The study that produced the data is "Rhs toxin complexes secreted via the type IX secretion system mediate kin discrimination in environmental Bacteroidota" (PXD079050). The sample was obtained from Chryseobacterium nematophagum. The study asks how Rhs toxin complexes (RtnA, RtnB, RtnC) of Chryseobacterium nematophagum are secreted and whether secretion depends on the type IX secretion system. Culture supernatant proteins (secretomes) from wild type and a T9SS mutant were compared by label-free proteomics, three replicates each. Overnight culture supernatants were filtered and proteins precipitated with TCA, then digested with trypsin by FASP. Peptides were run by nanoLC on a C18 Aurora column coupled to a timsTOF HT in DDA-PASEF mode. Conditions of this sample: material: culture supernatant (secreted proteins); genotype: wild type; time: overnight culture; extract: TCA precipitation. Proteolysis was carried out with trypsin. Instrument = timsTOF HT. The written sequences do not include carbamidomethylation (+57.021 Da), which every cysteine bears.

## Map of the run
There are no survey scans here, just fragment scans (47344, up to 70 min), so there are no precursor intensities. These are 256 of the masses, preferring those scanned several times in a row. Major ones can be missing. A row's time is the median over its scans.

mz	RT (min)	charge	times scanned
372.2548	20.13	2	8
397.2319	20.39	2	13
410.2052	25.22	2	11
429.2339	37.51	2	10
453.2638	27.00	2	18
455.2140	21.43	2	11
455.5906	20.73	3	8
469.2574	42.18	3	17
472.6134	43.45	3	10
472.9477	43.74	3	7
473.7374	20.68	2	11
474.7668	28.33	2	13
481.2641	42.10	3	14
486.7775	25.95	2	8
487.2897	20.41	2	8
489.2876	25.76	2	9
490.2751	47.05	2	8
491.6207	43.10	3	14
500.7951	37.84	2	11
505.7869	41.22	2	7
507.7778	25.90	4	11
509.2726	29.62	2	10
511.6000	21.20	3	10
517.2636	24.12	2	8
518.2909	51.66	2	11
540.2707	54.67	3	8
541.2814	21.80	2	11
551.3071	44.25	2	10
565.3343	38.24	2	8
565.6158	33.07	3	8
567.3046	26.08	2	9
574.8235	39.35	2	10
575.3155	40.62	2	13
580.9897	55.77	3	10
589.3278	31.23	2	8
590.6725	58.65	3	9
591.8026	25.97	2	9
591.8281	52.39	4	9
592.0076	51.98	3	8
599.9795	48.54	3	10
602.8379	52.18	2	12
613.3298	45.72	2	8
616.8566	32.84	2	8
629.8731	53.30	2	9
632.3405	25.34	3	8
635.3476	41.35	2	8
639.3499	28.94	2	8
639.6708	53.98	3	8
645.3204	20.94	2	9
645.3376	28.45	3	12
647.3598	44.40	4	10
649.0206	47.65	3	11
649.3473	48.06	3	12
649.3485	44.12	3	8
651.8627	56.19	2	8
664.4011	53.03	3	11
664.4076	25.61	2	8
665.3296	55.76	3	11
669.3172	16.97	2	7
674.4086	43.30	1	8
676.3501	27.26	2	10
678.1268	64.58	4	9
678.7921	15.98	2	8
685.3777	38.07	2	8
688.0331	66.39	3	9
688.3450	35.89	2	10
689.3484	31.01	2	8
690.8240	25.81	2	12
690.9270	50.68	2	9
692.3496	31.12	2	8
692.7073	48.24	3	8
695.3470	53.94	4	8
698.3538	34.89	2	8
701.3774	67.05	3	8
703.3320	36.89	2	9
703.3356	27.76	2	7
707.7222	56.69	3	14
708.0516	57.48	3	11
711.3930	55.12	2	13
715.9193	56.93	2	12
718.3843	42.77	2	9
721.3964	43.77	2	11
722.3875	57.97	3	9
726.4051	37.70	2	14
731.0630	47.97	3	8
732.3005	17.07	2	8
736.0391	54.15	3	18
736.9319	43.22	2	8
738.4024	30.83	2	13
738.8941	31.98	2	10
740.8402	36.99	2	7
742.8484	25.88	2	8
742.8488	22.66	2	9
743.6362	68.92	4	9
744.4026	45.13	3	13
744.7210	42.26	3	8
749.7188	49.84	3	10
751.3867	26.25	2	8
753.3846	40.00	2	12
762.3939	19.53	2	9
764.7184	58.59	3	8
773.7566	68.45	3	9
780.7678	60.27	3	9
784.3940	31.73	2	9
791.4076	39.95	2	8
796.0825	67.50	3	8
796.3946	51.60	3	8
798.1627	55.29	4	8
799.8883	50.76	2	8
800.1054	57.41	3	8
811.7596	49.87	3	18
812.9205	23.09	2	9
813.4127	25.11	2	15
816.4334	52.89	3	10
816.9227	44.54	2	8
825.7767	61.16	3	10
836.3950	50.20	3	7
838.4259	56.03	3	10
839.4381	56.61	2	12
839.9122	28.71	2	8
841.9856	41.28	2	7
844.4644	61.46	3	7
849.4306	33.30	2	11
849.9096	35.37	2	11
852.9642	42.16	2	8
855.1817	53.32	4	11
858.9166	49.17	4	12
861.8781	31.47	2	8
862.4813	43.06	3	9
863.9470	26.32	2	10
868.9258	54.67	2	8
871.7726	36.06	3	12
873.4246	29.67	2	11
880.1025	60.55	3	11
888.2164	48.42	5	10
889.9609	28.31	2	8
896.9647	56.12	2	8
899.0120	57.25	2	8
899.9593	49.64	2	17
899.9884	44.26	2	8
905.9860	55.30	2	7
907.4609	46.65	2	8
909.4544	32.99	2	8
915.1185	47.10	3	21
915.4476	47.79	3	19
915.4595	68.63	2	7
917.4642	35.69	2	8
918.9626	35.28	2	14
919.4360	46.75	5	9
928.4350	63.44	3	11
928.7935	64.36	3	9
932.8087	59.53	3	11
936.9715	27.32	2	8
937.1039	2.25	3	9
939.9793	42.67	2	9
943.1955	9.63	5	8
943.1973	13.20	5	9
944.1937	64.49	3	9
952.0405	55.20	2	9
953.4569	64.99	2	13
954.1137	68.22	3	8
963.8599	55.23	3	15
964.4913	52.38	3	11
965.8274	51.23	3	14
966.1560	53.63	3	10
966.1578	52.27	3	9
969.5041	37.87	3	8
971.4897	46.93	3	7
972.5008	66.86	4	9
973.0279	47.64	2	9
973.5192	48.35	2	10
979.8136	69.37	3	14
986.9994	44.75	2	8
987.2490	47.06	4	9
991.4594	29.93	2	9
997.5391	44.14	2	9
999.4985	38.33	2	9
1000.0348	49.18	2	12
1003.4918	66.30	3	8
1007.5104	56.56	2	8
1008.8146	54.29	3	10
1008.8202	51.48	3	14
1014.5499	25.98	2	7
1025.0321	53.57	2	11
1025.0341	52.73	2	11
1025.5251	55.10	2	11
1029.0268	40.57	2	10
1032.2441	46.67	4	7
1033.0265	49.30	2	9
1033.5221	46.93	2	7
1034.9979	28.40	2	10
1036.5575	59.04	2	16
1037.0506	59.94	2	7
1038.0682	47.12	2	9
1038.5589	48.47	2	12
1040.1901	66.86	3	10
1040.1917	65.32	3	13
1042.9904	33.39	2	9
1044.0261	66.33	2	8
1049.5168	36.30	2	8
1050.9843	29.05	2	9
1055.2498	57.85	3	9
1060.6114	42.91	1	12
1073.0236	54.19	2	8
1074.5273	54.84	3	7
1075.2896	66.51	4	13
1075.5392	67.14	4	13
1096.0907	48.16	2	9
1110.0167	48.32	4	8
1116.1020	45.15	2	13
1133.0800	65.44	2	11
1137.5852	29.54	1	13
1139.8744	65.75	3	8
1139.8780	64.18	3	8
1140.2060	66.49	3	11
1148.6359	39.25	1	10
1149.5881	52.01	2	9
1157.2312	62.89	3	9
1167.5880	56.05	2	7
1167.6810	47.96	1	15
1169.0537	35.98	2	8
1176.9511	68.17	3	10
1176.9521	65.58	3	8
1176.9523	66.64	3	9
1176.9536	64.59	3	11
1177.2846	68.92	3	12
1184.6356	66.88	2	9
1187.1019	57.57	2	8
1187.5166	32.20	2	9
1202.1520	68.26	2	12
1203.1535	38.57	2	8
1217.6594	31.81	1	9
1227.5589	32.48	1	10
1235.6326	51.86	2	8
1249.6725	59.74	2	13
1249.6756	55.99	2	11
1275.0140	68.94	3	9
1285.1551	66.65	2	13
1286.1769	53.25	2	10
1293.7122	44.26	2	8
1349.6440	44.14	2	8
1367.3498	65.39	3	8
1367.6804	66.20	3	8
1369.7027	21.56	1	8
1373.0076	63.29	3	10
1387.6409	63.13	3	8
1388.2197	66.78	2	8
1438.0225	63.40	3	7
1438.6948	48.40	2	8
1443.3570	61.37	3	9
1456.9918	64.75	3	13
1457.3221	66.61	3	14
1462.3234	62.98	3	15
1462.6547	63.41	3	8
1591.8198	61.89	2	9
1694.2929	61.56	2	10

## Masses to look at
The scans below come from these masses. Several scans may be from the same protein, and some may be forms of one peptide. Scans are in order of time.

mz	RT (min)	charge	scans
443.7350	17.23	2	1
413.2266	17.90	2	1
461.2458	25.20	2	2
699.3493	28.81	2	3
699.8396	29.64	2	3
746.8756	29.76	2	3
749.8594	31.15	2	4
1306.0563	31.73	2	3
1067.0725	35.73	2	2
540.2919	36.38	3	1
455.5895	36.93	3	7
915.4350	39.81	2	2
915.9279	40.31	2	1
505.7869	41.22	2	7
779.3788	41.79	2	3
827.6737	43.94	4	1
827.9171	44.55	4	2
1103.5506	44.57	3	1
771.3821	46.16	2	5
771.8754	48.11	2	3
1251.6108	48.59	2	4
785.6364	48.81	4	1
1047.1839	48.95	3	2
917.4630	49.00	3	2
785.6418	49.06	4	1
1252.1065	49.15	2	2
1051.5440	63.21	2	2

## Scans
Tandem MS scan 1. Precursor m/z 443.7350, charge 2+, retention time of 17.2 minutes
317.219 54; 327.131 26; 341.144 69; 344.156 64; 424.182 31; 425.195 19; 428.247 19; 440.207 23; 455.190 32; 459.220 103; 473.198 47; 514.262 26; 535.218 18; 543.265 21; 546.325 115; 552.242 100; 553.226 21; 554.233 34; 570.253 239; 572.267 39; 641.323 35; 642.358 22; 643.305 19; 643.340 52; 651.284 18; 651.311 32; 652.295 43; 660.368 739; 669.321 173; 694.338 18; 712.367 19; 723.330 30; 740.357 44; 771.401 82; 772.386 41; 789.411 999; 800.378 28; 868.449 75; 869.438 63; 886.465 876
Labelled peaks: 789.411 [y7], 886.465 [p], 660.368 [y6], 570.253 [b5], 669.321 [b6], 546.325 [y5], 552.242 [b5-H2O], 771.401 [y7-H2O], 341.144 [b3], 344.156 [internal-NTQ], 317.219 [y3], 643.340 [y6-NH3], 473.198 [internal-ENTQ], 740.357 [b7], 652.295 [b6-NH3], 772.386 [y7-NH3], 641.323 [a6], 651.311 [b6-H2O], 424.182 [b4-H2O], 723.330 [b7-NH3], 642.358 [y6-H2O], 553.226 [b5-NH3], 712.367 [a7], 428.247 [y4-NH3]
Rank 1: PENTQVAK
Reliability: 0.99
Runners-up: none
From: T9SS C-terminal target domain-containing protein (D1632_13320, A0A3M7L755)

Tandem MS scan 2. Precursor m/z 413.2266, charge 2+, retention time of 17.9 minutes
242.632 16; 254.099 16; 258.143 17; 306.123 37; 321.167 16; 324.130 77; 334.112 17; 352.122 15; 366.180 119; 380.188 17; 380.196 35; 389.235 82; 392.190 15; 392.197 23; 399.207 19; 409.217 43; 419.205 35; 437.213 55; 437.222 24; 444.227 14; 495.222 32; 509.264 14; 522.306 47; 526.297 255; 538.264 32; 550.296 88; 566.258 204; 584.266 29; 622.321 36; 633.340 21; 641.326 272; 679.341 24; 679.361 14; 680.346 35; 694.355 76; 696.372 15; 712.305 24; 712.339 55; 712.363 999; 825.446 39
Labelled peaks: 712.363 [y6], 641.326 [y5], 526.297 [y4], 366.180 [internal-DHL], 550.296 [b5], 389.235 [y3], 324.130 [internal-ADH], 694.355 [y6-H2O], 437.213 [b4], 522.306 [a5], 409.217 [a4], 825.446 [p], 419.205 [b4-H2O], 495.222 [internal-DHLQ[Deamidated]], 679.341 [b6], 258.143 [y2-H2O], 321.167 [y5++], 509.264 [y4-NH3]
Rank 1: IADHLQ[Deamidated]K
Reliability: 0.98
Runners-up: none
From: T9SS C-terminal target domain-containing protein (D1632_13320, A0A3M7L755)

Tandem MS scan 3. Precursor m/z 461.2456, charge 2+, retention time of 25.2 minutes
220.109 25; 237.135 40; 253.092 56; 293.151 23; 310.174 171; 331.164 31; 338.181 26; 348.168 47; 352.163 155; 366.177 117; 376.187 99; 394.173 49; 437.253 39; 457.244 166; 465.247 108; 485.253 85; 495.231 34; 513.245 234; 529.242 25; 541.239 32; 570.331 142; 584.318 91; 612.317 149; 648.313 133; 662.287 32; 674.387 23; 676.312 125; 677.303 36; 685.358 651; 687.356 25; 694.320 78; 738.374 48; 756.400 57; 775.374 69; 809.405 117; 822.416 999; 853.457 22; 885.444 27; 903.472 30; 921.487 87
Labelled peaks: 822.416 [y6], 685.358 [y5], 513.245 [internal-HDIF], 310.174 [y2], 457.244 [y3], 352.163 [b3], 612.317 [b5], 570.331 [y4], 366.177 [internal-HDI], 465.247 [b4], 376.187 [internal-DIF], 584.318 [a5], 921.487 [p], 775.374 [b6], 253.092 [internal-HD], 237.135 [b2], 437.253 [a4], 293.151 [y2-NH3]
Rank 1: VHDIFYK
Reliability: 0.99
Runners-up: none
From: T9SS C-terminal target domain-containing protein (D1632_13320, A0A3M7L755)

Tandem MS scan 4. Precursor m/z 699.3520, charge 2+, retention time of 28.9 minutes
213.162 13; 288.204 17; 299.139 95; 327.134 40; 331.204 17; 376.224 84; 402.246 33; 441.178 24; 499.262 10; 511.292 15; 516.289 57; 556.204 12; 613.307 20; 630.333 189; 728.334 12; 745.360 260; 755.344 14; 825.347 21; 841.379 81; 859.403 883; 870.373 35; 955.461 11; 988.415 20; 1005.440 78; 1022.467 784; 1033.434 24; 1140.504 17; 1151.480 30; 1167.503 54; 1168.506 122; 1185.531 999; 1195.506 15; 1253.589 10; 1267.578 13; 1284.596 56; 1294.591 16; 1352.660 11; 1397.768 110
Labelled peaks: 1185.531 [y9], 859.403 [y7], 1022.467 [y8], 745.360 [y6], 630.333 [y5], 1168.506 [y9-NH3], 299.139 [internal-YY-CO], 376.224 [b3], 1005.440 [y8-NH3], 516.289 [y4], 1284.596 [y10], 327.134 [internal-YY], 402.246 [y3], 441.178 [internal-YYN], 613.307 [y5-NH3], 288.204 [y2], 1267.578 [y10-NH3], 213.162 [b2], 556.204 [internal-YYND], 728.334 [y6-NH3], 499.262 [y4-NH3]
Rank 1: LVYYNDNNNLR
Reliability: 0.99
Runners-up: none
From: T9SS C-terminal target domain-containing protein (D1632_13320, A0A3M7L755)

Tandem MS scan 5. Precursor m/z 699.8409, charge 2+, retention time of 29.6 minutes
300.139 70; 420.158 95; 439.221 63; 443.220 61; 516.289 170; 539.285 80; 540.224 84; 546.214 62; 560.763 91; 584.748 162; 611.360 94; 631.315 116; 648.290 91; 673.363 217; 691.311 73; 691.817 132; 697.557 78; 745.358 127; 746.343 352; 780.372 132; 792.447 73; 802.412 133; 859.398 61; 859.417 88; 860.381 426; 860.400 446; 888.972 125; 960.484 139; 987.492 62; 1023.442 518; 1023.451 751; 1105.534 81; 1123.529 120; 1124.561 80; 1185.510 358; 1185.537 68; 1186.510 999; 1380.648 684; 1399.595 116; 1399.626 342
Relative to scan 4, this peptide measures about 0.98 Da heavier. The peaks in common include scan 4's y4. Moved by the same mass: scan 4's y5 to 631.315, y6 to 746.343, y7 to 860.381, y8 to 1023.451, y9 to 1186.510.
Labelled peaks: 1186.510 [y9], 1023.451 [y8], 860.381 [y7], 746.343 [y6], 516.289 [y4], 584.748 [y9-H2O++], 631.315 [y5], 539.285 [b4]
Rank 1: LVYYNDN[Deamidated]NNLR
Reliability: 0.95
Runners-up: none
From: T9SS C-terminal target domain-containing protein (D1632_13320, A0A3M7L755)

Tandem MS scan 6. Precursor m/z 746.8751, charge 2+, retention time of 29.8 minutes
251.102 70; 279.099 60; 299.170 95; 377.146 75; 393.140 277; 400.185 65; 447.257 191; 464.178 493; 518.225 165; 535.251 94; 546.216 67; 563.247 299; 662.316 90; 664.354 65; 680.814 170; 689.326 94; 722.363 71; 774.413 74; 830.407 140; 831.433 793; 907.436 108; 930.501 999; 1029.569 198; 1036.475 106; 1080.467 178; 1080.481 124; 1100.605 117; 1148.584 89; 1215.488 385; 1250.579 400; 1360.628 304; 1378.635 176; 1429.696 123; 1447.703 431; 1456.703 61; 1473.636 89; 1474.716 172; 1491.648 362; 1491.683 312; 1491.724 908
Labelled peaks: 930.501 [y9], 831.433 [y8], 464.178 [b4], 563.247 [b5], 393.140 [b3], 1029.569 [y10], 447.257 [y4], 1100.605 [y11], 535.251 [a5], 662.316 [b6], 774.413 [y7], 251.102 [a2], 546.216 [b5-NH3], 279.099 [b2]
Rank 1: DYNAVVGNNVSVNK
Reliability: 0.99
Runners-up: none
From: T9SS C-terminal target domain-containing protein (D1632_13320, A0A3M7L755)

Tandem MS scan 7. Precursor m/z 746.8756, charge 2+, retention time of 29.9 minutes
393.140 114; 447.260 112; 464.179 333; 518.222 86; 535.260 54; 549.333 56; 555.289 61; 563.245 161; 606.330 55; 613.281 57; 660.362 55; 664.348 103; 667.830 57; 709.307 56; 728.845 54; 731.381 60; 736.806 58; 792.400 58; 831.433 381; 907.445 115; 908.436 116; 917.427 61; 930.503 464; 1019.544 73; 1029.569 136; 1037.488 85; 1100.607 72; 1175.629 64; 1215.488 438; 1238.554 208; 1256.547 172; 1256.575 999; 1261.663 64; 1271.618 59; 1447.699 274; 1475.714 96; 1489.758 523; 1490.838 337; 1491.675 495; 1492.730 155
The same precursor as scan 6 and at about the same time. Shared peaks include scan 6's b3, b4, b5, y4, y8, y9, y10 and y11.
Labelled peaks: 930.503 [y9], 831.433 [y8], 464.179 [b4], 563.245 [b5], 1029.569 [y10], 393.140 [b3], 447.260 [y4], 1100.607 [y11], 660.362 [y6]
Rank 1: DYNAVVGNNVSVNK
Reliability: 0.90
Runners-up: none
From: T9SS C-terminal target domain-containing protein (D1632_13320, A0A3M7L755)

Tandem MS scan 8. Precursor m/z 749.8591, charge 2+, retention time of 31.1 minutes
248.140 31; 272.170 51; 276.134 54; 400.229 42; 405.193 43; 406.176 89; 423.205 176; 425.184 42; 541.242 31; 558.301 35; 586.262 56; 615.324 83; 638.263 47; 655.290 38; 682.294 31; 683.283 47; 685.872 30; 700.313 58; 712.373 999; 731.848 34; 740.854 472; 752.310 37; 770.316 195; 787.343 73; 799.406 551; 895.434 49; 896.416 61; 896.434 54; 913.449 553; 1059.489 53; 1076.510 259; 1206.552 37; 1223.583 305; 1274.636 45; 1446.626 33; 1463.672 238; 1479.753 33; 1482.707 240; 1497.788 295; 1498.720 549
Labelled peaks: 712.373 [y7], 913.449 [y9], 799.406 [y8], 740.854 [p-H2O++], 1223.583 [y11], 1076.510 [y10], 770.316 [b6-NH3], 423.205 [b3], 406.176 [b3-NH3], 615.324 [y6], 787.343 [b6], 896.416 [y9-NH3], 700.313 [b5], 586.262 [b4], 896.434 [y9-H2O isotope], 276.134 [b2], 1059.489 [y10-NH3], 272.170 [y2], 895.434 [y9-H2O], 683.283 [b5-NH3], 405.193 [b3-H2O], 425.184 [internal-FYN], 400.229 [y3], 1206.552 [y11-NH3], 558.301 [y5], 248.140 [a2], 682.294 [b5-H2O]
Rank 1: QFFYNSPGSAQPR
Reliability: 0.99
Runners-up: none
From: T9SS C-terminal target domain-containing protein (D1632_13320, A0A3M7L755)

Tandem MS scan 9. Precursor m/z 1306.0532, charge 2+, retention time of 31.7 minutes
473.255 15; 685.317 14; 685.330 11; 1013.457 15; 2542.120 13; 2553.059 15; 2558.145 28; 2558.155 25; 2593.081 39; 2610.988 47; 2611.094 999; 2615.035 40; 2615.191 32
Labelled peaks: 1013.457 [y11], 2553.059 [y25], 473.255 [y5], 685.330 [y7]
Rank 1: GNNVFAYEDSGNQNSPGSSPDGGPSR as its M+1 isotope
Reliability: 0.20
Runners-up: GNNVFAYEDSGNQ[Deamidated]NSPGSSPDGGPSR, probability 0.10; GNNVFAYEDSGNQN[Deamidated]SPGSSPDGGPSR, probability 0.10; GNN[Deamidated]VFAYEDSGNQNSPGSSPDGGPSR, probability 0.05
From: T9SS C-terminal target domain-containing protein (D1632_13320, A0A3M7L755), if the peptide is right

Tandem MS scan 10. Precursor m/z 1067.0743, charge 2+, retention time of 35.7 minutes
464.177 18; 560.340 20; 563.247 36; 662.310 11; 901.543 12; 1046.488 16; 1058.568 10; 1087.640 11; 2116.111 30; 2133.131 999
Against scan 7, this peptide measures about 640.40 Da heavier. Recurring here: that scan's b4 and b5. Moved by the same mass: that scan's y4 to 1087.640 (y10 here).
Labelled peaks: 2133.131 [p], 563.247 [b5], 560.340 [y5], 464.177 [b4], 1046.488 [b10], 901.543 [y8], 662.310 [b6], 1087.640 [y10]
Rank 1: DYNAVVGNNVSVNKVTALQK
Reliability: 0.90
Runners-up: none
From: T9SS C-terminal target domain-containing protein (D1632_13320, A0A3M7L755)

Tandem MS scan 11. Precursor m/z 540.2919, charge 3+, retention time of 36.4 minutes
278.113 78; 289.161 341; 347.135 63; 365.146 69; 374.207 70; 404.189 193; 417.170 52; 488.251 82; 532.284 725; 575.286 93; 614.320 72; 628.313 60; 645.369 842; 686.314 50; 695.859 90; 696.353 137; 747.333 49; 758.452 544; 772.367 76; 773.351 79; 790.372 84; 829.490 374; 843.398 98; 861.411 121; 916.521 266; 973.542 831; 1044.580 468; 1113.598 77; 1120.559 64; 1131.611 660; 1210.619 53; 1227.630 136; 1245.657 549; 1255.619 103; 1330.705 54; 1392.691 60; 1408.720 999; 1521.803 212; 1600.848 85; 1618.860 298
Labelled peaks: 1408.720 [y13], 645.369 [y5], 973.542 [y9], 532.284 [y4], 1131.611 [y11], 1245.657 [y12], 758.452 [y6], 1044.580 [y10], 829.490 [y7], 289.161 [y2], 1618.860 [p], 916.521 [y8], 1521.803 [y14], 404.189 [y3], 696.353 [y13-NH3++], 861.411 [b9], 843.398 [b9-H2O], 575.286 [b5], 695.859 [y13-H2O++], 790.372 [b8], 488.251 [b4], 773.351 [b8-NH3], 278.113 [internal-YN], 1113.598 [y11-H2O], 772.367 [b8-H2O], 614.320 [y12-H2O++], 374.207 [b3], 365.146 [internal-YNS], 347.135 [internal-YNS-H2O], 628.313 [b6-H2O], 1330.705 [b13], 686.314 [b7-NH3]
Rank 1: PIYNSAGSALIKDNR
Reliability: 0.99
Runners-up: none
From: T9SS C-terminal target domain-containing protein (D1632_13320, A0A3M7L755)

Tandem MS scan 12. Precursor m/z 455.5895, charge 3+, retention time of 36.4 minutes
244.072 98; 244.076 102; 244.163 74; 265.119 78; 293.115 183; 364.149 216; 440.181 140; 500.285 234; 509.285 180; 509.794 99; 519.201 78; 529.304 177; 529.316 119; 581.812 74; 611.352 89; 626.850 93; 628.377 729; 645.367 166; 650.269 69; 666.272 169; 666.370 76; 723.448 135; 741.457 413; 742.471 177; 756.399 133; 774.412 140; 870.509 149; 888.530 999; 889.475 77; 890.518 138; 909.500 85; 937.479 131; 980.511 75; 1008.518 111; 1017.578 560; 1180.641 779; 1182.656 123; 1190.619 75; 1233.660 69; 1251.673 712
Labelled peaks: 888.530 [y7], 1180.641 [y9], 628.377 [y5], 1251.673 [y10], 1017.578 [y8], 741.457 [y6], 500.285 [y8-H2O++], 364.149 [internal-AYE], 293.115 [internal-YE], 509.285 [y8++], 529.304 [y4], 870.509 [y7-H2O], 440.181 [internal-YEF], 723.448 [y6-H2O], 611.352 [y5-NH3], 265.119 [internal-YE-CO], 581.812 [y9-H2O++], 244.163 [y2], 1233.660 [y10-H2O]
Rank 1: LAYEFIVREPK
Reliability: 0.99
Runners-up: none
From: T9SS C-terminal target domain-containing protein (D1632_13320, A0A3M7L755)

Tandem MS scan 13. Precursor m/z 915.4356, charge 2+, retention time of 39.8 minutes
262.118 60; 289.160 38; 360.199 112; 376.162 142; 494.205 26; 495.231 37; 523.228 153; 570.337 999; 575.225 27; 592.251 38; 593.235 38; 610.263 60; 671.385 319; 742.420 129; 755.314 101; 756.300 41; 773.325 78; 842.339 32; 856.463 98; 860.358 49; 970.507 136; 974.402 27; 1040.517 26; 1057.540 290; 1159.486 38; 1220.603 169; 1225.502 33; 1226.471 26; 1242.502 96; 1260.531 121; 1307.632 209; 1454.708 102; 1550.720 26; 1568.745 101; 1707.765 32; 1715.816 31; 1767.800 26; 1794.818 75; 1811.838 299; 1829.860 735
Labelled peaks: 570.337 [y5], 1829.860 [p], 671.385 [y6], 1057.540 [y10], 1307.632 [y12], 1220.603 [y11], 523.228 [b4], 376.162 [b3], 970.507 [y9], 742.420 [y7], 1260.531 [b11], 360.199 [y3], 1454.708 [y13], 755.314 [b6-H2O], 1568.745 [y14], 856.463 [y8], 773.325 [b6], 262.118 [b2], 610.263 [b5], 860.358 [b7], 756.300 [b6-NH3], 1159.486 [b10], 289.160 [y2], 592.251 [b5-H2O], 593.235 [b5-NH3], 842.339 [b7-H2O], 1715.816 [y15], 974.402 [b8], 1040.517 [y10-NH3]
Rank 1: NFNFSYSNNATPLANR
Reliability: 0.99
Runners-up: none
From: T9SS C-terminal target domain-containing protein (D1632_13320, A0A3M7L755)

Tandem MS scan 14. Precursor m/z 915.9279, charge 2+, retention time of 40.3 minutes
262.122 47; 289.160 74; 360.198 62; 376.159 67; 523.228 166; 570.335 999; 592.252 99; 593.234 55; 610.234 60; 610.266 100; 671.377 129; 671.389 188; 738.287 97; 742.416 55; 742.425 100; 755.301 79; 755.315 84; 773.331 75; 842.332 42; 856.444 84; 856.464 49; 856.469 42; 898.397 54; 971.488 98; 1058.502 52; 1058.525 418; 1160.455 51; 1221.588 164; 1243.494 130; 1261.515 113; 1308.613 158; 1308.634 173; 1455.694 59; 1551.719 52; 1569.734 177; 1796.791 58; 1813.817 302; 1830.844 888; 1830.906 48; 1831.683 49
Against scan 13, this peptide measures about 0.98 Da heavier. Shared peaks include scan 13's b5, b6, y2, y3, y5, y6, y7 and y8. Moved by the same mass: scan 13's b10 to 1160.455, b11 to 1261.515, y9 to 971.488, y10 to 1058.525, y11 to 1221.588.
Labelled peaks: 570.335 [y5], 1830.844 [p], 1058.525 [y10], 671.389 [y6], 1569.734 [y14], 523.228 [b4], 1221.588 [y11], 1308.613 [y12], 1243.494 [b11-H2O], 1261.515 [b11], 610.266 [b5], 742.425 [y7], 592.252 [b5-H2O], 971.488 [y9], 755.315 [b6-H2O], 773.331 [b6], 289.160 [y2], 376.159 [b3], 360.198 [y3], 1455.694 [y13], 593.234 [b5-NH3], 1551.719 [y14-H2O], 1160.455 [b10], 856.464 [y8], 262.122 [b2], 842.332 [b7-H2O]
Rank 1: NFNFSYSN[Deamidated]NATPLANR
Reliability: 0.95
Runners-up: none
From: T9SS C-terminal target domain-containing protein (D1632_13320, A0A3M7L755)

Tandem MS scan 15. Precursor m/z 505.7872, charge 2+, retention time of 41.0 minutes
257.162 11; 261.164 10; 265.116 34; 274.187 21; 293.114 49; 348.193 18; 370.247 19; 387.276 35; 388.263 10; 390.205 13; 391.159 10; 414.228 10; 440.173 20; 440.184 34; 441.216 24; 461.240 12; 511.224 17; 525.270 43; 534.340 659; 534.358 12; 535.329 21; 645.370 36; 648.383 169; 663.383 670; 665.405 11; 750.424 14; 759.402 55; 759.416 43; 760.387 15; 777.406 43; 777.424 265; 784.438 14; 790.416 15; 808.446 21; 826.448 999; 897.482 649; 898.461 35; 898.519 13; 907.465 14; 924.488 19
Relative to scan 12, this peptide measures about 354.19 Da lighter. Shifted by that mass: that scan's y5 to 274.187 (y2 here), y6 to 387.276 (y3 here), y7 to 534.340 (y4 here), y8 to 663.383 (y5 here), y9 to 826.448 (y6 here).
Labelled peaks: 826.448 [y6], 663.383 [y5], 534.340 [y4], 897.482 [y7], 293.114 [internal-YE], 645.370 [y5-H2O], 387.276 [y3], 265.116 [internal-YE-CO], 440.184 [internal-YEF], 274.187 [y2], 808.446 [y6-H2O], 370.247 [y3-NH3], 348.193 [b3], 390.205 [internal-EFI], 257.162 [y2-NH3]
Rank 1: LAYEFIVR
Reliability: 0.98
Runners-up: none
From: T9SS C-terminal target domain-containing protein (D1632_13320, A0A3M7L755)

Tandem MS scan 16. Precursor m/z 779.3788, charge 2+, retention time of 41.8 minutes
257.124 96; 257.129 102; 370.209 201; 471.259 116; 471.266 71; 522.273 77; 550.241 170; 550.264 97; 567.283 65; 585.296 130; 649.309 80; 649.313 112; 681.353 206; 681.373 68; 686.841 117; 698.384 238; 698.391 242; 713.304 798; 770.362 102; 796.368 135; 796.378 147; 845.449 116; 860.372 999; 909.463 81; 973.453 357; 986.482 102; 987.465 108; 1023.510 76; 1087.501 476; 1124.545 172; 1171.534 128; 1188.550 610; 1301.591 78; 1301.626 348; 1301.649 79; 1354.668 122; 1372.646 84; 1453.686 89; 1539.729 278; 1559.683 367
Labelled peaks: 860.372 [y6], 713.304 [y5], 1188.550 [y9], 1087.501 [y8], 973.453 [y7], 1301.626 [y10], 698.384 [b7], 681.353 [b7-NH3], 370.209 [b4], 1124.545 [y9-CH4SO], 550.241 [y4], 796.378 [y6-CH4SO], 585.296 [b6], 1171.534 [y9-NH3], 1354.668 [y11-H2O], 686.841 [y11++], 471.259 [b5], 845.449 [b8], 770.362 [p-H2O++], 257.124 [b3], 1372.646 [y11], 909.463 [y7-CH4SO], 649.309 [y5-CH4SO], 567.283 [b6-H2O]
Rank 1: NAAITNLFYM[Oxidation]NNR
Reliability: 0.99
Runners-up: none
From: T9SS C-terminal target domain-containing protein (D1632_13320, A0A3M7L755)

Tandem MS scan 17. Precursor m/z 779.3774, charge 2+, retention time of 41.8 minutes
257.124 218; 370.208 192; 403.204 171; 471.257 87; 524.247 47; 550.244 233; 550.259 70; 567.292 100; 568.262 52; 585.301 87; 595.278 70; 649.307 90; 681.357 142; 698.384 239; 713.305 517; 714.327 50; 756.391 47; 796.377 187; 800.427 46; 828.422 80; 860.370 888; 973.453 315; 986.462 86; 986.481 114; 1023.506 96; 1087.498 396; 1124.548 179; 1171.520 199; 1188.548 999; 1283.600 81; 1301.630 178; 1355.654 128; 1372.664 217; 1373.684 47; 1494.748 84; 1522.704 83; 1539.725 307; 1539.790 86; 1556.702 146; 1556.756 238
The same precursor as scan 16 and at about the same time. The peaks in common include scan 16's y4, y5, y6, y7, y8, y9, y10 and y11.
Labelled peaks: 1188.548 [y9], 860.370 [y6], 713.305 [y5], 1087.498 [y8], 973.453 [y7], 698.384 [b7], 550.244 [y4], 257.124 [b3], 1372.664 [y11], 1171.520 [y9-NH3], 370.208 [b4], 796.377 [y6-CH4SO], 1124.548 [y9-CH4SO], 1301.630 [y10], 403.204 [y3], 681.357 [b7-NH3], 1355.654 [y11-NH3], 567.292 [b6-H2O], 1023.506 [y8-CH4SO], 649.307 [y5-CH4SO], 585.301 [b6], 471.257 [b5], 828.422 [b8-NH3]
Rank 1: NAAITNLFYM[Oxidation]NNR
Reliability: 0.99
Runners-up: none
From: T9SS C-terminal target domain-containing protein (D1632_13320, A0A3M7L755)

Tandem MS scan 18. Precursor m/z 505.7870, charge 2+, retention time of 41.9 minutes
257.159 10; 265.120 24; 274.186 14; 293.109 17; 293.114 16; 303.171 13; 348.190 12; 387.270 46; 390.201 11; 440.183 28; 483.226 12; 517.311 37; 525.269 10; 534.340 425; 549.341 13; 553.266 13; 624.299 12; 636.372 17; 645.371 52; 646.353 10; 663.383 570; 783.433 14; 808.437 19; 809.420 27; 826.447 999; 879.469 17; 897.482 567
The same precursor as scan 15. Shared peaks include scan 15's b3, y2, y3, y4, y5, y6 and y7.
Labelled peaks: 826.447 [y6], 663.383 [y5], 897.482 [y7], 534.340 [y4], 645.371 [y5-H2O], 387.270 [y3], 517.311 [y4-NH3], 440.183 [internal-YEF], 809.420 [y6-NH3], 265.120 [internal-YE-CO], 808.437 [y6-H2O], 879.469 [y7-H2O], 293.114 [internal-YE], 274.186 [y2], 553.266 [internal-YEFI], 624.299 [b5], 348.190 [b3], 390.201 [internal-EFI], 257.159 [y2-NH3], 646.353 [y5-NH3]
Rank 1: LAYEFIVR
Reliability: 0.98
Runners-up: none
From: T9SS C-terminal target domain-containing protein (D1632_13320, A0A3M7L755)

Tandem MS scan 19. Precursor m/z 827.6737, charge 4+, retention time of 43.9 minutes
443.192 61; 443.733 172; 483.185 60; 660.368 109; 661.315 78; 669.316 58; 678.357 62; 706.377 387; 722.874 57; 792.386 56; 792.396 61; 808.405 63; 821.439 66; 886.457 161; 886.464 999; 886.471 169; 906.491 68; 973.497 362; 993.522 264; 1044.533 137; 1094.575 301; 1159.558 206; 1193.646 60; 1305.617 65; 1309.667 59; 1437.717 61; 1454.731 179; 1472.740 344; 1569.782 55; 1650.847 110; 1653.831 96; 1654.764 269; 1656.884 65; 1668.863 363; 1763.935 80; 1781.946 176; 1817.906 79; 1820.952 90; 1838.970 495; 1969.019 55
Labelled peaks: 886.464 [y8], 1838.970 [b17], 1668.863 [b15], 973.497 [y9], 1472.740 [b13], 993.522 [b18++], 1159.558 [y11], 1454.731 [b13-H2O], 1781.946 [b16], 443.733 [y8++], 1044.533 [y10], 1650.847 [b15-H2O], 660.368 [y6], 1820.952 [b17-H2O], 1763.935 [b16-H2O], 1817.906 [y17-H2O], 678.357 [b6], 483.185 [internal-GFYD], 1309.667 [b12], 669.316 [internal-PENTQV], 1569.782 [b14], 1969.019 [b18-NH3]
Rank 1: IADHLQKESISSYPVLGFYDASPENTQVAK
Reliability: 0.90
Runners-up: none
From: T9SS C-terminal target domain-containing protein (D1632_13320, A0A3M7L755)
Probably mixed in: GTSGSAVTSSIPLSDFK (2+, m/z 827.42): 661.315 [b8], 706.377 [y6], 906.491 [y8], 1094.575 [y10], 1193.646 [y11]

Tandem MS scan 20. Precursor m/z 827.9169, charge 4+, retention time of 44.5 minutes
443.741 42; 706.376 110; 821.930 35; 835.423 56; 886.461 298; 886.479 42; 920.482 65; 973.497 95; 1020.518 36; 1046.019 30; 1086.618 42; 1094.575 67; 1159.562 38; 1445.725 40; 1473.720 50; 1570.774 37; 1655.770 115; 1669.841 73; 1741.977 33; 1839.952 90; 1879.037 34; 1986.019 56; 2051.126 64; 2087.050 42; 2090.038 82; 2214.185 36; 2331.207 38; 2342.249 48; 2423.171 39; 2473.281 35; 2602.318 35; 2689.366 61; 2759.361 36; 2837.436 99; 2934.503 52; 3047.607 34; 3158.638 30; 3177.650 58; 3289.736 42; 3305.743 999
Against scan 19, this peptide measures about 0.97 Da heavier. The peaks in common include that scan's y8, y8++, y9 and y11. Moved by the same mass: that scan's b13 to 1473.720, b14 to 1570.774, b15 to 1669.841, b17 to 1839.952.
Labelled peaks: 886.461 [y8], 973.497 [y9], 1839.952 [b17], 1669.841 [b15], 920.482 [b17++], 835.423 [b15++], 1473.720 [b13], 443.741 [y8++], 1445.725 [a13], 2423.171 [b22], 1159.562 [y11], 1570.774 [b14], 2759.361 [y25]
Rank 1: IADHLQ[Deamidated]KESISSYPVLGFYDASPENTQVAK
Reliability: 0.75
Runners-up: none
From: T9SS C-terminal target domain-containing protein (D1632_13320, A0A3M7L755), if the peptide is right

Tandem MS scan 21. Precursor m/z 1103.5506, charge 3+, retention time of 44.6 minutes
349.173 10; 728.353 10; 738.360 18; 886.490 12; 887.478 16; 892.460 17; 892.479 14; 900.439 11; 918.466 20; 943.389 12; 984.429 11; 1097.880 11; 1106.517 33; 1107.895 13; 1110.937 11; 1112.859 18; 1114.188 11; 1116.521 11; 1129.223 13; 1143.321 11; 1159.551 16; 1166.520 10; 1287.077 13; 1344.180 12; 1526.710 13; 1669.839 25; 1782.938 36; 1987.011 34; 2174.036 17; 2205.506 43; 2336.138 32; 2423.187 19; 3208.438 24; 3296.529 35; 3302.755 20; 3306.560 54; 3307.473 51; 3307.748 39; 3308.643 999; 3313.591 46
Labelled peaks: 3308.643 [p], 1782.938 [b16], 1987.011 [b18], 2336.138 [b21], 1669.839 [b15], 918.466 [y17++], 2423.187 [b22], 1159.551 [y11], 1526.710 [y14], 1097.880 [p-NH3+++], 728.353 [b13-H2O++]
Rank 1: IADHLQ[Deamidated]KESISSYPVLGFYDASPENTQVAK
Reliability: 0.45
Runners-up: none
From: T9SS C-terminal target domain-containing protein (D1632_13320, A0A3M7L755), if the peptide is right

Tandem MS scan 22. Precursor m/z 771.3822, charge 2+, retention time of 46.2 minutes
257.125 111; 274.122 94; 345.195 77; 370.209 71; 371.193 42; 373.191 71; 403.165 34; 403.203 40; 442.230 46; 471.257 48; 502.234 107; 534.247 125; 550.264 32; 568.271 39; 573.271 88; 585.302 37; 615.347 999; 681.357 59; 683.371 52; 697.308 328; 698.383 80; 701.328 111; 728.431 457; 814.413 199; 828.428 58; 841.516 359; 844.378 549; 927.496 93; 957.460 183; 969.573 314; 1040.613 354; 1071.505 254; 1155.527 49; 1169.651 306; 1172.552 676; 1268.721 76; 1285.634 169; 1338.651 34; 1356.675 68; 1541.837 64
Compared with scan 17, this peptide measures about 15.99 Da lighter. Shared peaks include that scan's b3, b4, b5, b6, b7 and y3. Moved by the same mass: scan 17's y4 to 534.247, y5 to 697.308, y6 to 844.378, y7 to 957.460, y8 to 1071.505.
Labelled peaks: 1172.552 [y9], 844.378 [y6], 697.308 [y5], 1071.505 [y8], 957.460 [y7], 1285.634 [y10], 534.247 [y4], 257.125 [b3], 698.383 [b7], 370.209 [b4], 1356.675 [y11], 681.357 [b7-NH3], 828.428 [b8-NH3], 1155.527 [y9-NH3], 471.257 [b5], 403.203 [y3], 568.271 [b6-NH3], 585.302 [b6], 1338.651 [y11-H2O]
Rank 1: NAAITNLFYMNNR
Reliability: 0.99
Runners-up: none
From: T9SS C-terminal target domain-containing protein (D1632_13320, A0A3M7L755)

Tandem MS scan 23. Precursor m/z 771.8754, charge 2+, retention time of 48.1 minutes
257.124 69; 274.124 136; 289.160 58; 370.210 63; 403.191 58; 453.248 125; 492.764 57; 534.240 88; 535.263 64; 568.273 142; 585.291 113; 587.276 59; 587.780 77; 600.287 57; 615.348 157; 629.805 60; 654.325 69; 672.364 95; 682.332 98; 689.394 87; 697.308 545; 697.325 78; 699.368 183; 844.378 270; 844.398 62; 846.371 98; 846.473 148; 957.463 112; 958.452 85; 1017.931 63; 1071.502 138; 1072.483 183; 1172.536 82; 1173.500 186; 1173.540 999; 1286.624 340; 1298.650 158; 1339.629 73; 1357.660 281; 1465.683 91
Against scan 22, the neutral mass is about 0.99 Da heavier. Recurring here: that scan's b3, b4, y4, y5, y6 and y7. Moved by the same mass: that scan's b7 to 699.368, y8 to 1072.483, y9 to 1173.540, y10 to 1286.624, y11 to 1357.660.
Labelled peaks: 1173.540 [y9], 697.308 [y5], 1286.624 [y10], 1357.660 [y11], 844.378 [y6], 699.368 [b7], 1072.483 [y8], 568.273 [b6-H2O], 453.248 [b5-H2O], 957.463 [y7], 682.332 [b7-NH3], 534.240 [y4], 587.780 [y9++ isotope], 257.124 [b3], 370.210 [b4], 587.276 [y9++], 289.160 [y2]
Rank 1: NAAITN[Deamidated]LFYMNNR
Reliability: 0.90
Runners-up: none
From: T9SS C-terminal target domain-containing protein (D1632_13320, A0A3M7L755)

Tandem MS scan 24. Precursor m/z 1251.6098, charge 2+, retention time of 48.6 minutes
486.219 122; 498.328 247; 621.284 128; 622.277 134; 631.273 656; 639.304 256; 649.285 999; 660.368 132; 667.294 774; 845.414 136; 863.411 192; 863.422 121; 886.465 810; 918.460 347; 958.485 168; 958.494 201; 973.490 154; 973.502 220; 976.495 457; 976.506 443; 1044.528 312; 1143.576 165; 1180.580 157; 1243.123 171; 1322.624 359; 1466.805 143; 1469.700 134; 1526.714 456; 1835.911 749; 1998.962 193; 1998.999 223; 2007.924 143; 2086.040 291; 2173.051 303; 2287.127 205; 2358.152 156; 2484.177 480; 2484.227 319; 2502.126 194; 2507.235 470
Relative to scan 19, the neutral mass is about 805.46 Da lighter. Recurring here: that scan's y6, y8, y9 and y10. Moved by the same mass: that scan's b13 to 667.294 (b6 here), b15 to 863.411 (b8 here), b16 to 976.495 (b9 here).
Labelled peaks: 649.285 [b6-H2O], 886.465 [y8], 667.294 [b6], 1835.911 [y17], 976.495 [b9], 1526.714 [y14], 1322.624 [y12], 918.460 [y17++], 1044.528 [y10], 2173.051 [y20], 2086.040 [y19], 1998.999 [y18], 863.411 [b8], 958.485 [b9-H2O], 1143.576 [y21++], 1180.580 [b11], 973.490 [y9], 845.414 [b8-H2O], 1469.700 [y13], 660.368 [y6], 486.219 [b5-H2O]
Rank 1: ESISSYPVLGFYDASPENTQVAK
Reliability: 0.99
Runners-up: none
From: T9SS C-terminal target domain-containing protein (D1632_13320, A0A3M7L755)

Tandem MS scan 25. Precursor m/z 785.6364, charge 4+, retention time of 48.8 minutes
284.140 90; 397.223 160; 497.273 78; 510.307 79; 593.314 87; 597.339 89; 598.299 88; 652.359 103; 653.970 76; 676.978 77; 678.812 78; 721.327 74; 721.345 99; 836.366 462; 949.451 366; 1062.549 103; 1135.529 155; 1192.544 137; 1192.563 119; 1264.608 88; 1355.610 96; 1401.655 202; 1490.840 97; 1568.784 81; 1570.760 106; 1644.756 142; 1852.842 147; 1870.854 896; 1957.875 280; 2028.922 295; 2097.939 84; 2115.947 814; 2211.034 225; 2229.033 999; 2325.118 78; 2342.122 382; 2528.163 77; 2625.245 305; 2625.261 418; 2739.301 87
Labelled peaks: 2229.033 [y20], 1870.854 [y16], 2115.947 [y19], 2342.122 [y21], 2625.245 [y23], 2028.922 [y18], 1957.875 [y17], 2211.034 [y20-H2O], 1401.655 [y12], 397.223 [internal-PWI], 1852.842 [y16-H2O], 1644.756 [y14], 284.140 [internal-PW], 597.339 [internal-PWILS], 1264.608 [y11], 2739.301 [y24], 2097.939 [y19-H2O], 510.307 [internal-PWIL], 497.273 [b5-H2O], 2325.118 [y21-NH3], 676.978 [y18+++]
Rank 1: SILSNPWILSASPEGWHSDGTNHYTITR
Reliability: 0.90
Runners-up: none
From: T9SS C-terminal target domain-containing protein (D1632_13320, A0A3M7L755)
Probably mixed in: TLYGWIDFNNNGR (2+, m/z 785.38): 721.345 [y6], 836.366 [y7], 949.451 [y8], 1135.529 [y9], 1355.610 [y11]

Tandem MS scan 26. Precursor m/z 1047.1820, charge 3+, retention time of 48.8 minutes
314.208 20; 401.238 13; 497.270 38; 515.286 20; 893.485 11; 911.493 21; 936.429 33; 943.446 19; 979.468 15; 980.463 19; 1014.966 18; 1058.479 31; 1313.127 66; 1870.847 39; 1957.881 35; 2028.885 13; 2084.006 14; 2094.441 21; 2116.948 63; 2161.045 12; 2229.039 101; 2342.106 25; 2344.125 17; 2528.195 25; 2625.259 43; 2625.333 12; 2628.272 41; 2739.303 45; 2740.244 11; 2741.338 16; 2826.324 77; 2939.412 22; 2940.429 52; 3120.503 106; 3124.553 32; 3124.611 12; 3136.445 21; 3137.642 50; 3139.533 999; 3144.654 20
The same neutral mass as scan 25, in a different charge state and at about the same time. Shared peaks include scan 25's y16, y17, y20, y21, y23 and y24.
Labelled peaks: 3139.533 [p], 2229.039 [y20], 2826.324 [y25], 1313.127 [y23++], 2940.429 [y26 isotope], 2739.303 [y24], 2625.259 [y23], 1870.847 [y16], 497.270 [b5-H2O], 1957.881 [y17], 1058.479 [y19++], 2528.195 [y22], 2342.106 [y21], 2939.412 [y26], 911.493 [b8], 314.208 [b3], 515.286 [b5], 1014.966 [y18++], 401.238 [b4], 893.485 [b8-H2O]
Rank 1: SILSNPWILSASPEGWHSDGTNHYTITR
Reliability: 0.90
Runners-up: none
From: T9SS C-terminal target domain-containing protein (D1632_13320, A0A3M7L755)

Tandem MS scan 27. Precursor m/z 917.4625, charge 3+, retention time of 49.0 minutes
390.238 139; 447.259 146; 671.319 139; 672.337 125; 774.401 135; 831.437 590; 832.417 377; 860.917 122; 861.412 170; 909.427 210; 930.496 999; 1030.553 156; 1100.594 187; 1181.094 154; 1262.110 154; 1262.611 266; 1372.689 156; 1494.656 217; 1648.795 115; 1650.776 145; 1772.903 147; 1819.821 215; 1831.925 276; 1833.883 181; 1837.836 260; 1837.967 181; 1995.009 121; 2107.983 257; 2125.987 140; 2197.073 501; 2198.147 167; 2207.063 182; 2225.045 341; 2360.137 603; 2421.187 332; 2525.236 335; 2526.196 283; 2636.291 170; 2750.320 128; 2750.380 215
Relative to scan 7, the neutral mass is about 1257.63 Da heavier. Recurring here: scan 7's y4, y8 and y9. Moved by the same mass: scan 7's b3 to 1650.776 (b13 here).
Labelled peaks: 930.496 [y9], 831.437 [y8], 1262.611 [y22++], 2750.380 [p], 861.412 [b14++], 1372.689 [b11], 447.259 [y4], 1650.776 [b13], 390.238 [b3]
Rank 1: IIYYSDNFLKDYN[Deamidated]AVVGNNVSVNK
Reliability: 0.65
Runners-up: IIYYSDN[Deamidated]FLKDYNAVVGNNVSVNK, probability 0.20
The fragments leave the site open.
From: T9SS C-terminal target domain-containing protein (D1632_13320, A0A3M7L755), if the peptide is right

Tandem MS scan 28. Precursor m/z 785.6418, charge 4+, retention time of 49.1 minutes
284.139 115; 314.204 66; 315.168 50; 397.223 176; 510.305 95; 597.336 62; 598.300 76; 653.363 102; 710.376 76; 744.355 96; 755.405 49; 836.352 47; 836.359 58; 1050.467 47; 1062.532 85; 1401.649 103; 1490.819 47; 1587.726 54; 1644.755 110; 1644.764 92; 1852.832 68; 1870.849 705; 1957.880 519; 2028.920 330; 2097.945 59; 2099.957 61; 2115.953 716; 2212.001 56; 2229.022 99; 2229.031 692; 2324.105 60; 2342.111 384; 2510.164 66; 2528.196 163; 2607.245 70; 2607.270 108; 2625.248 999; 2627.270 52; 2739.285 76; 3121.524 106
The same neutral mass as scan 26, at another charge and at about the same time. Recurring here: that scan's b3, y16, y17, y20, y21, y22, y23 and y24.
Labelled peaks: 2625.248 [y23], 2115.953 [y19], 1870.849 [y16], 2229.031 [y20], 1957.880 [y17], 2342.111 [y21], 2028.920 [y18], 397.223 [internal-PWI], 2528.196 [y22], 284.139 [internal-PW], 1644.755 [y14], 1401.649 [y12], 653.363 [y5], 510.305 [internal-PWIL], 1062.532 [y9], 2739.285 [y24], 2607.245 [y23-H2O], 1852.832 [y16-H2O], 2510.164 [y22-H2O], 314.204 [b3], 597.336 [internal-PWILS], 2324.105 [y21-H2O], 2097.945 [y19-H2O], 2212.001 [y20-NH3], 1587.726 [y13], 315.168 [internal-LSN]
Rank 1: SILSNPWILSASPEGWHSDGTNHYTITR
Reliability: 0.99
Runners-up: none
From: T9SS C-terminal target domain-containing protein (D1632_13320, A0A3M7L755)

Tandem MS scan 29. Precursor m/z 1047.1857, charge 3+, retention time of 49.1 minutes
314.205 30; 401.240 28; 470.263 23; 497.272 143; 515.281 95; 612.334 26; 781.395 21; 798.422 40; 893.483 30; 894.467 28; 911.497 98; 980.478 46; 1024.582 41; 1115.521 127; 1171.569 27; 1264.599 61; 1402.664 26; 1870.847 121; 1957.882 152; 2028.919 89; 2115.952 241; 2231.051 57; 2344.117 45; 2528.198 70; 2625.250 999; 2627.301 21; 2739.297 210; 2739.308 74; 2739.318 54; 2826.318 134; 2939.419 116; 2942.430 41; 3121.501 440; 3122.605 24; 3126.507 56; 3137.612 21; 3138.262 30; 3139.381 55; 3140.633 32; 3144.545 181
The same neutral mass as scan 28, at another charge and at about the same time. The peaks in common include that scan's b3, y16, y17, y18, y19, y22, y23 and y24.
Labelled peaks: 2625.250 [y23], 2115.952 [y19], 2739.297 [y24], 1957.882 [y17], 497.272 [b5-H2O], 2826.318 [y25], 1870.847 [y16], 2939.419 [y26], 911.497 [b8], 515.281 [b5], 2028.919 [y18], 2528.198 [y22], 1264.599 [y11], 980.478 [y26+++], 1024.582 [b9], 798.422 [b7], 893.483 [b8-H2O], 314.205 [b3], 894.467 [b8-NH3], 401.240 [b4], 1171.569 [y21++], 612.334 [b6], 781.395 [b7-NH3]
Rank 1: SILSNPWILSASPEGWHSDGTNHYTITR
Reliability: 0.90
Runners-up: none
From: T9SS C-terminal target domain-containing protein (D1632_13320, A0A3M7L755)

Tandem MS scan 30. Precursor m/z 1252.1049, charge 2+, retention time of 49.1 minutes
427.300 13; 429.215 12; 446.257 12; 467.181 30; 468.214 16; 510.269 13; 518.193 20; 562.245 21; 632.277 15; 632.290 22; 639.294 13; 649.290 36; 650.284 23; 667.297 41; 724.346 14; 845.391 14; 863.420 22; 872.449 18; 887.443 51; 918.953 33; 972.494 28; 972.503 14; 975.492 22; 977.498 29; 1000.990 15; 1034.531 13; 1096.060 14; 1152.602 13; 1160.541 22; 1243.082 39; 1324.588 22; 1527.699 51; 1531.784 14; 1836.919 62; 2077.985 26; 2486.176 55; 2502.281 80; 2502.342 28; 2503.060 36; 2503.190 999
Compared with scan 24, this peptide measures about 0.99 Da heavier. Shared peaks include that scan's b6 and b8. Shifted by that mass, divided by the ion's charge: that scan's y8 to 887.443, y14 to 1527.699, y17 to 1836.919, y17++ to 918.953.
Labelled peaks: 2503.190 [p], 1836.919 [y17], 887.443 [y8], 1527.699 [y14], 667.297 [b6], 1243.082 [p-H2O++], 649.290 [b6-H2O], 918.953 [y17++], 863.420 [b8], 1160.541 [y11], 845.391 [b8-H2O], 639.294 [a6], 446.257 [y4]
Rank 1: ESISSYPVLGFYDASPENTQ[Deamidated]VAK
Reliability: 0.65
Runners-up: ESISSYPVLGFYDASPEN[Deamidated]TQVAK, probability 0.10
The fragments leave the site open.
From: T9SS C-terminal target domain-containing protein (D1632_13320, A0A3M7L755), if the peptide is right

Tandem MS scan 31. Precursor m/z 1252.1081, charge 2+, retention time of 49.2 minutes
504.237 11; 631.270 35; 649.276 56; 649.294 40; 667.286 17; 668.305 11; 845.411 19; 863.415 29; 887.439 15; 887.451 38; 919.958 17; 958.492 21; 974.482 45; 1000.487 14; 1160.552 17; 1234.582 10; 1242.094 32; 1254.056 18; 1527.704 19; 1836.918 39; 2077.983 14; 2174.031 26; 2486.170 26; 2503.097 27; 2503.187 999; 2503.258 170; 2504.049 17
Labelled peaks: 2503.187 [p], 649.276 [b6-H2O], 974.482 [y9], 1836.918 [y17], 887.451 [y8], 863.415 [b8], 2174.031 [y20], 958.492 [b9-H2O], 1527.704 [y14], 845.411 [b8-H2O], 667.286 [b6], 1160.552 [y11], 1000.487 [y18++], 504.237 [b5]
Rank 1: ESISSYPVLGFYDASPENTQ[Deamidated]VAK
Reliability: 0.50
Runners-up: ESISSYPVLGFYDASPEN[Deamidated]TQVAK, probability 0.35
The fragments leave the site open.
From: T9SS C-terminal target domain-containing protein (D1632_13320, A0A3M7L755)

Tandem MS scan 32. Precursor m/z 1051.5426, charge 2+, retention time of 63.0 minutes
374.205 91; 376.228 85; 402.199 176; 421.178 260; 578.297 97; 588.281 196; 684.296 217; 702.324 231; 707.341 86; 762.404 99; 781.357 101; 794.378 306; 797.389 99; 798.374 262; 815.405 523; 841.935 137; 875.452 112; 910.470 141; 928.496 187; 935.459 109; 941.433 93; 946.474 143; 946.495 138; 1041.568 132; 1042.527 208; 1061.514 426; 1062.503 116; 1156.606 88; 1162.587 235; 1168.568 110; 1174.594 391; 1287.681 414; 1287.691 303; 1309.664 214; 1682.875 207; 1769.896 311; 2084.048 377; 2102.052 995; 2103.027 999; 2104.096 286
Labelled peaks: 815.405 [b7], 1061.514 [y10], 1287.681 [y12], 1174.594 [y11], 798.374 [b7-NH3], 702.324 [b6], 1042.527 [p-H2O++], 1682.875 [y15-H2O], 588.281 [b5], 928.496 [b8], 402.199 [b4], 946.474 [y9], 910.470 [b8-H2O], 841.935 [y15-H2O++], 1041.568 [b9], 875.452 [y8], 797.389 [b7-H2O], 374.205 [a4], 1156.606 [b10]
Rank 1: SSNLWNILLDANDGTILDK
Reliability: 0.45
Runners-up: SSNLWNILLDANDGTIIDK, probability 0.45
The sequence fits with Ile and with Leu.
From: T9SS C-terminal target domain-containing protein (D1632_13320, A0A3M7L755)
Probably mixed in: SM[Oxidation]VSPYIFGGIGGLMFDAPK (2+, m/z 1052.02): 421.178 [b4], 794.378 [b7], 1168.568 [b11], 1309.664 [y13], 1769.896 [y17]

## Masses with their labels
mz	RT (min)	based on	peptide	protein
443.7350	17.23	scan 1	PENTQVAK	T9SS C-terminal target domain-containing protein (A0A3M7L755)
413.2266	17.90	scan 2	IADHLQ[Deamidated]K	T9SS C-terminal target domain-containing protein (A0A3M7L755)
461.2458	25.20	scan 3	VHDIFYK	T9SS C-terminal target domain-containing protein (A0A3M7L755)
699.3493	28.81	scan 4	LVYYNDNNNLR	T9SS C-terminal target domain-containing protein (A0A3M7L755)
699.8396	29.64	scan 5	LVYYNDN[Deamidated]NNLR	T9SS C-terminal target domain-containing protein (A0A3M7L755)
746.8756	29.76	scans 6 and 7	DYNAVVGNNVSVNK	T9SS C-terminal target domain-containing protein (A0A3M7L755)
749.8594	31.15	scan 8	QFFYNSPGSAQPR	T9SS C-terminal target domain-containing protein (A0A3M7L755)
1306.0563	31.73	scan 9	GNNVFAYEDSGNQNSPGSSPDGGPSR as its M+1 isotope (only a guess)	T9SS C-terminal target domain-containing protein (A0A3M7L755), if the peptide is right
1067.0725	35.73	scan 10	DYNAVVGNNVSVNKVTALQK	T9SS C-terminal target domain-containing protein (A0A3M7L755)
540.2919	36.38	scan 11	PIYNSAGSALIKDNR	T9SS C-terminal target domain-containing protein (A0A3M7L755)
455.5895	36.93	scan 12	LAYEFIVREPK	T9SS C-terminal target domain-containing protein (A0A3M7L755)
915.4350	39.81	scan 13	NFNFSYSNNATPLANR	T9SS C-terminal target domain-containing protein (A0A3M7L755)
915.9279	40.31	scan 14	NFNFSYSN[Deamidated]NATPLANR	T9SS C-terminal target domain-containing protein (A0A3M7L755)
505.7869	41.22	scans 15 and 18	LAYEFIVR	T9SS C-terminal target domain-containing protein (A0A3M7L755)
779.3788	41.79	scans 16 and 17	NAAITNLFYM[Oxidation]NNR	T9SS C-terminal target domain-containing protein (A0A3M7L755)
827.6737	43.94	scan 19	IADHLQKESISSYPVLGFYDASPENTQVAK	T9SS C-terminal target domain-containing protein (A0A3M7L755)
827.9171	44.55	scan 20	IADHLQ[Deamidated]KESISSYPVLGFYDASPENTQVAK (uncertain)	T9SS C-terminal target domain-containing protein (A0A3M7L755), if the peptide is right
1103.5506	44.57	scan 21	IADHLQ[Deamidated]KESISSYPVLGFYDASPENTQVAK (only a guess)	T9SS C-terminal target domain-containing protein (A0A3M7L755), if the peptide is right
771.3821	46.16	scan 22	NAAITNLFYMNNR	T9SS C-terminal target domain-containing protein (A0A3M7L755)
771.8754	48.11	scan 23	NAAITN[Deamidated]LFYMNNR	T9SS C-terminal target domain-containing protein (A0A3M7L755)
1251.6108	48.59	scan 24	ESISSYPVLGFYDASPENTQVAK	T9SS C-terminal target domain-containing protein (A0A3M7L755)
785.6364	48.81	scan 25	SILSNPWILSASPEGWHSDGTNHYTITR	T9SS C-terminal target domain-containing protein (A0A3M7L755)
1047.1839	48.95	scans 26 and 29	SILSNPWILSASPEGWHSDGTNHYTITR	T9SS C-terminal target domain-containing protein (A0A3M7L755)
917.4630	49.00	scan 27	IIYYSDNFLKDYN[Deamidated]AVVGNNVSVNK (uncertain)	T9SS C-terminal target domain-containing protein (A0A3M7L755), if the peptide is right
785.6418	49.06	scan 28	SILSNPWILSASPEGWHSDGTNHYTITR	T9SS C-terminal target domain-containing protein (A0A3M7L755)
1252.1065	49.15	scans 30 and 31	ESISSYPVLGFYDASPENTQ[Deamidated]VAK (uncertain)	T9SS C-terminal target domain-containing protein (A0A3M7L755), if the peptide is right
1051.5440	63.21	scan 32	SSNLWNILLDANDGTILDK (I or L uncertain)	T9SS C-terminal target domain-containing protein (A0A3M7L755)

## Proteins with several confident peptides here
- Scans 1, 2, 3, 4, 5, 6, 7, 8, 10, 11, 12, 13, 14, 15, 16, 17, 18, 19, 22, 23, 24, 25, 26, 28, 29, 31 and 32: 16 peptides of T9SS C-terminal target domain-containing protein (D1632_13320, A0A3M7L755). These scans cover residues 76-90, 101-150, 153-193, 254-281, 308-343 and 405-417 of its 866 residues. Scans 9, 20, 21, 27 and 30 may belong here too.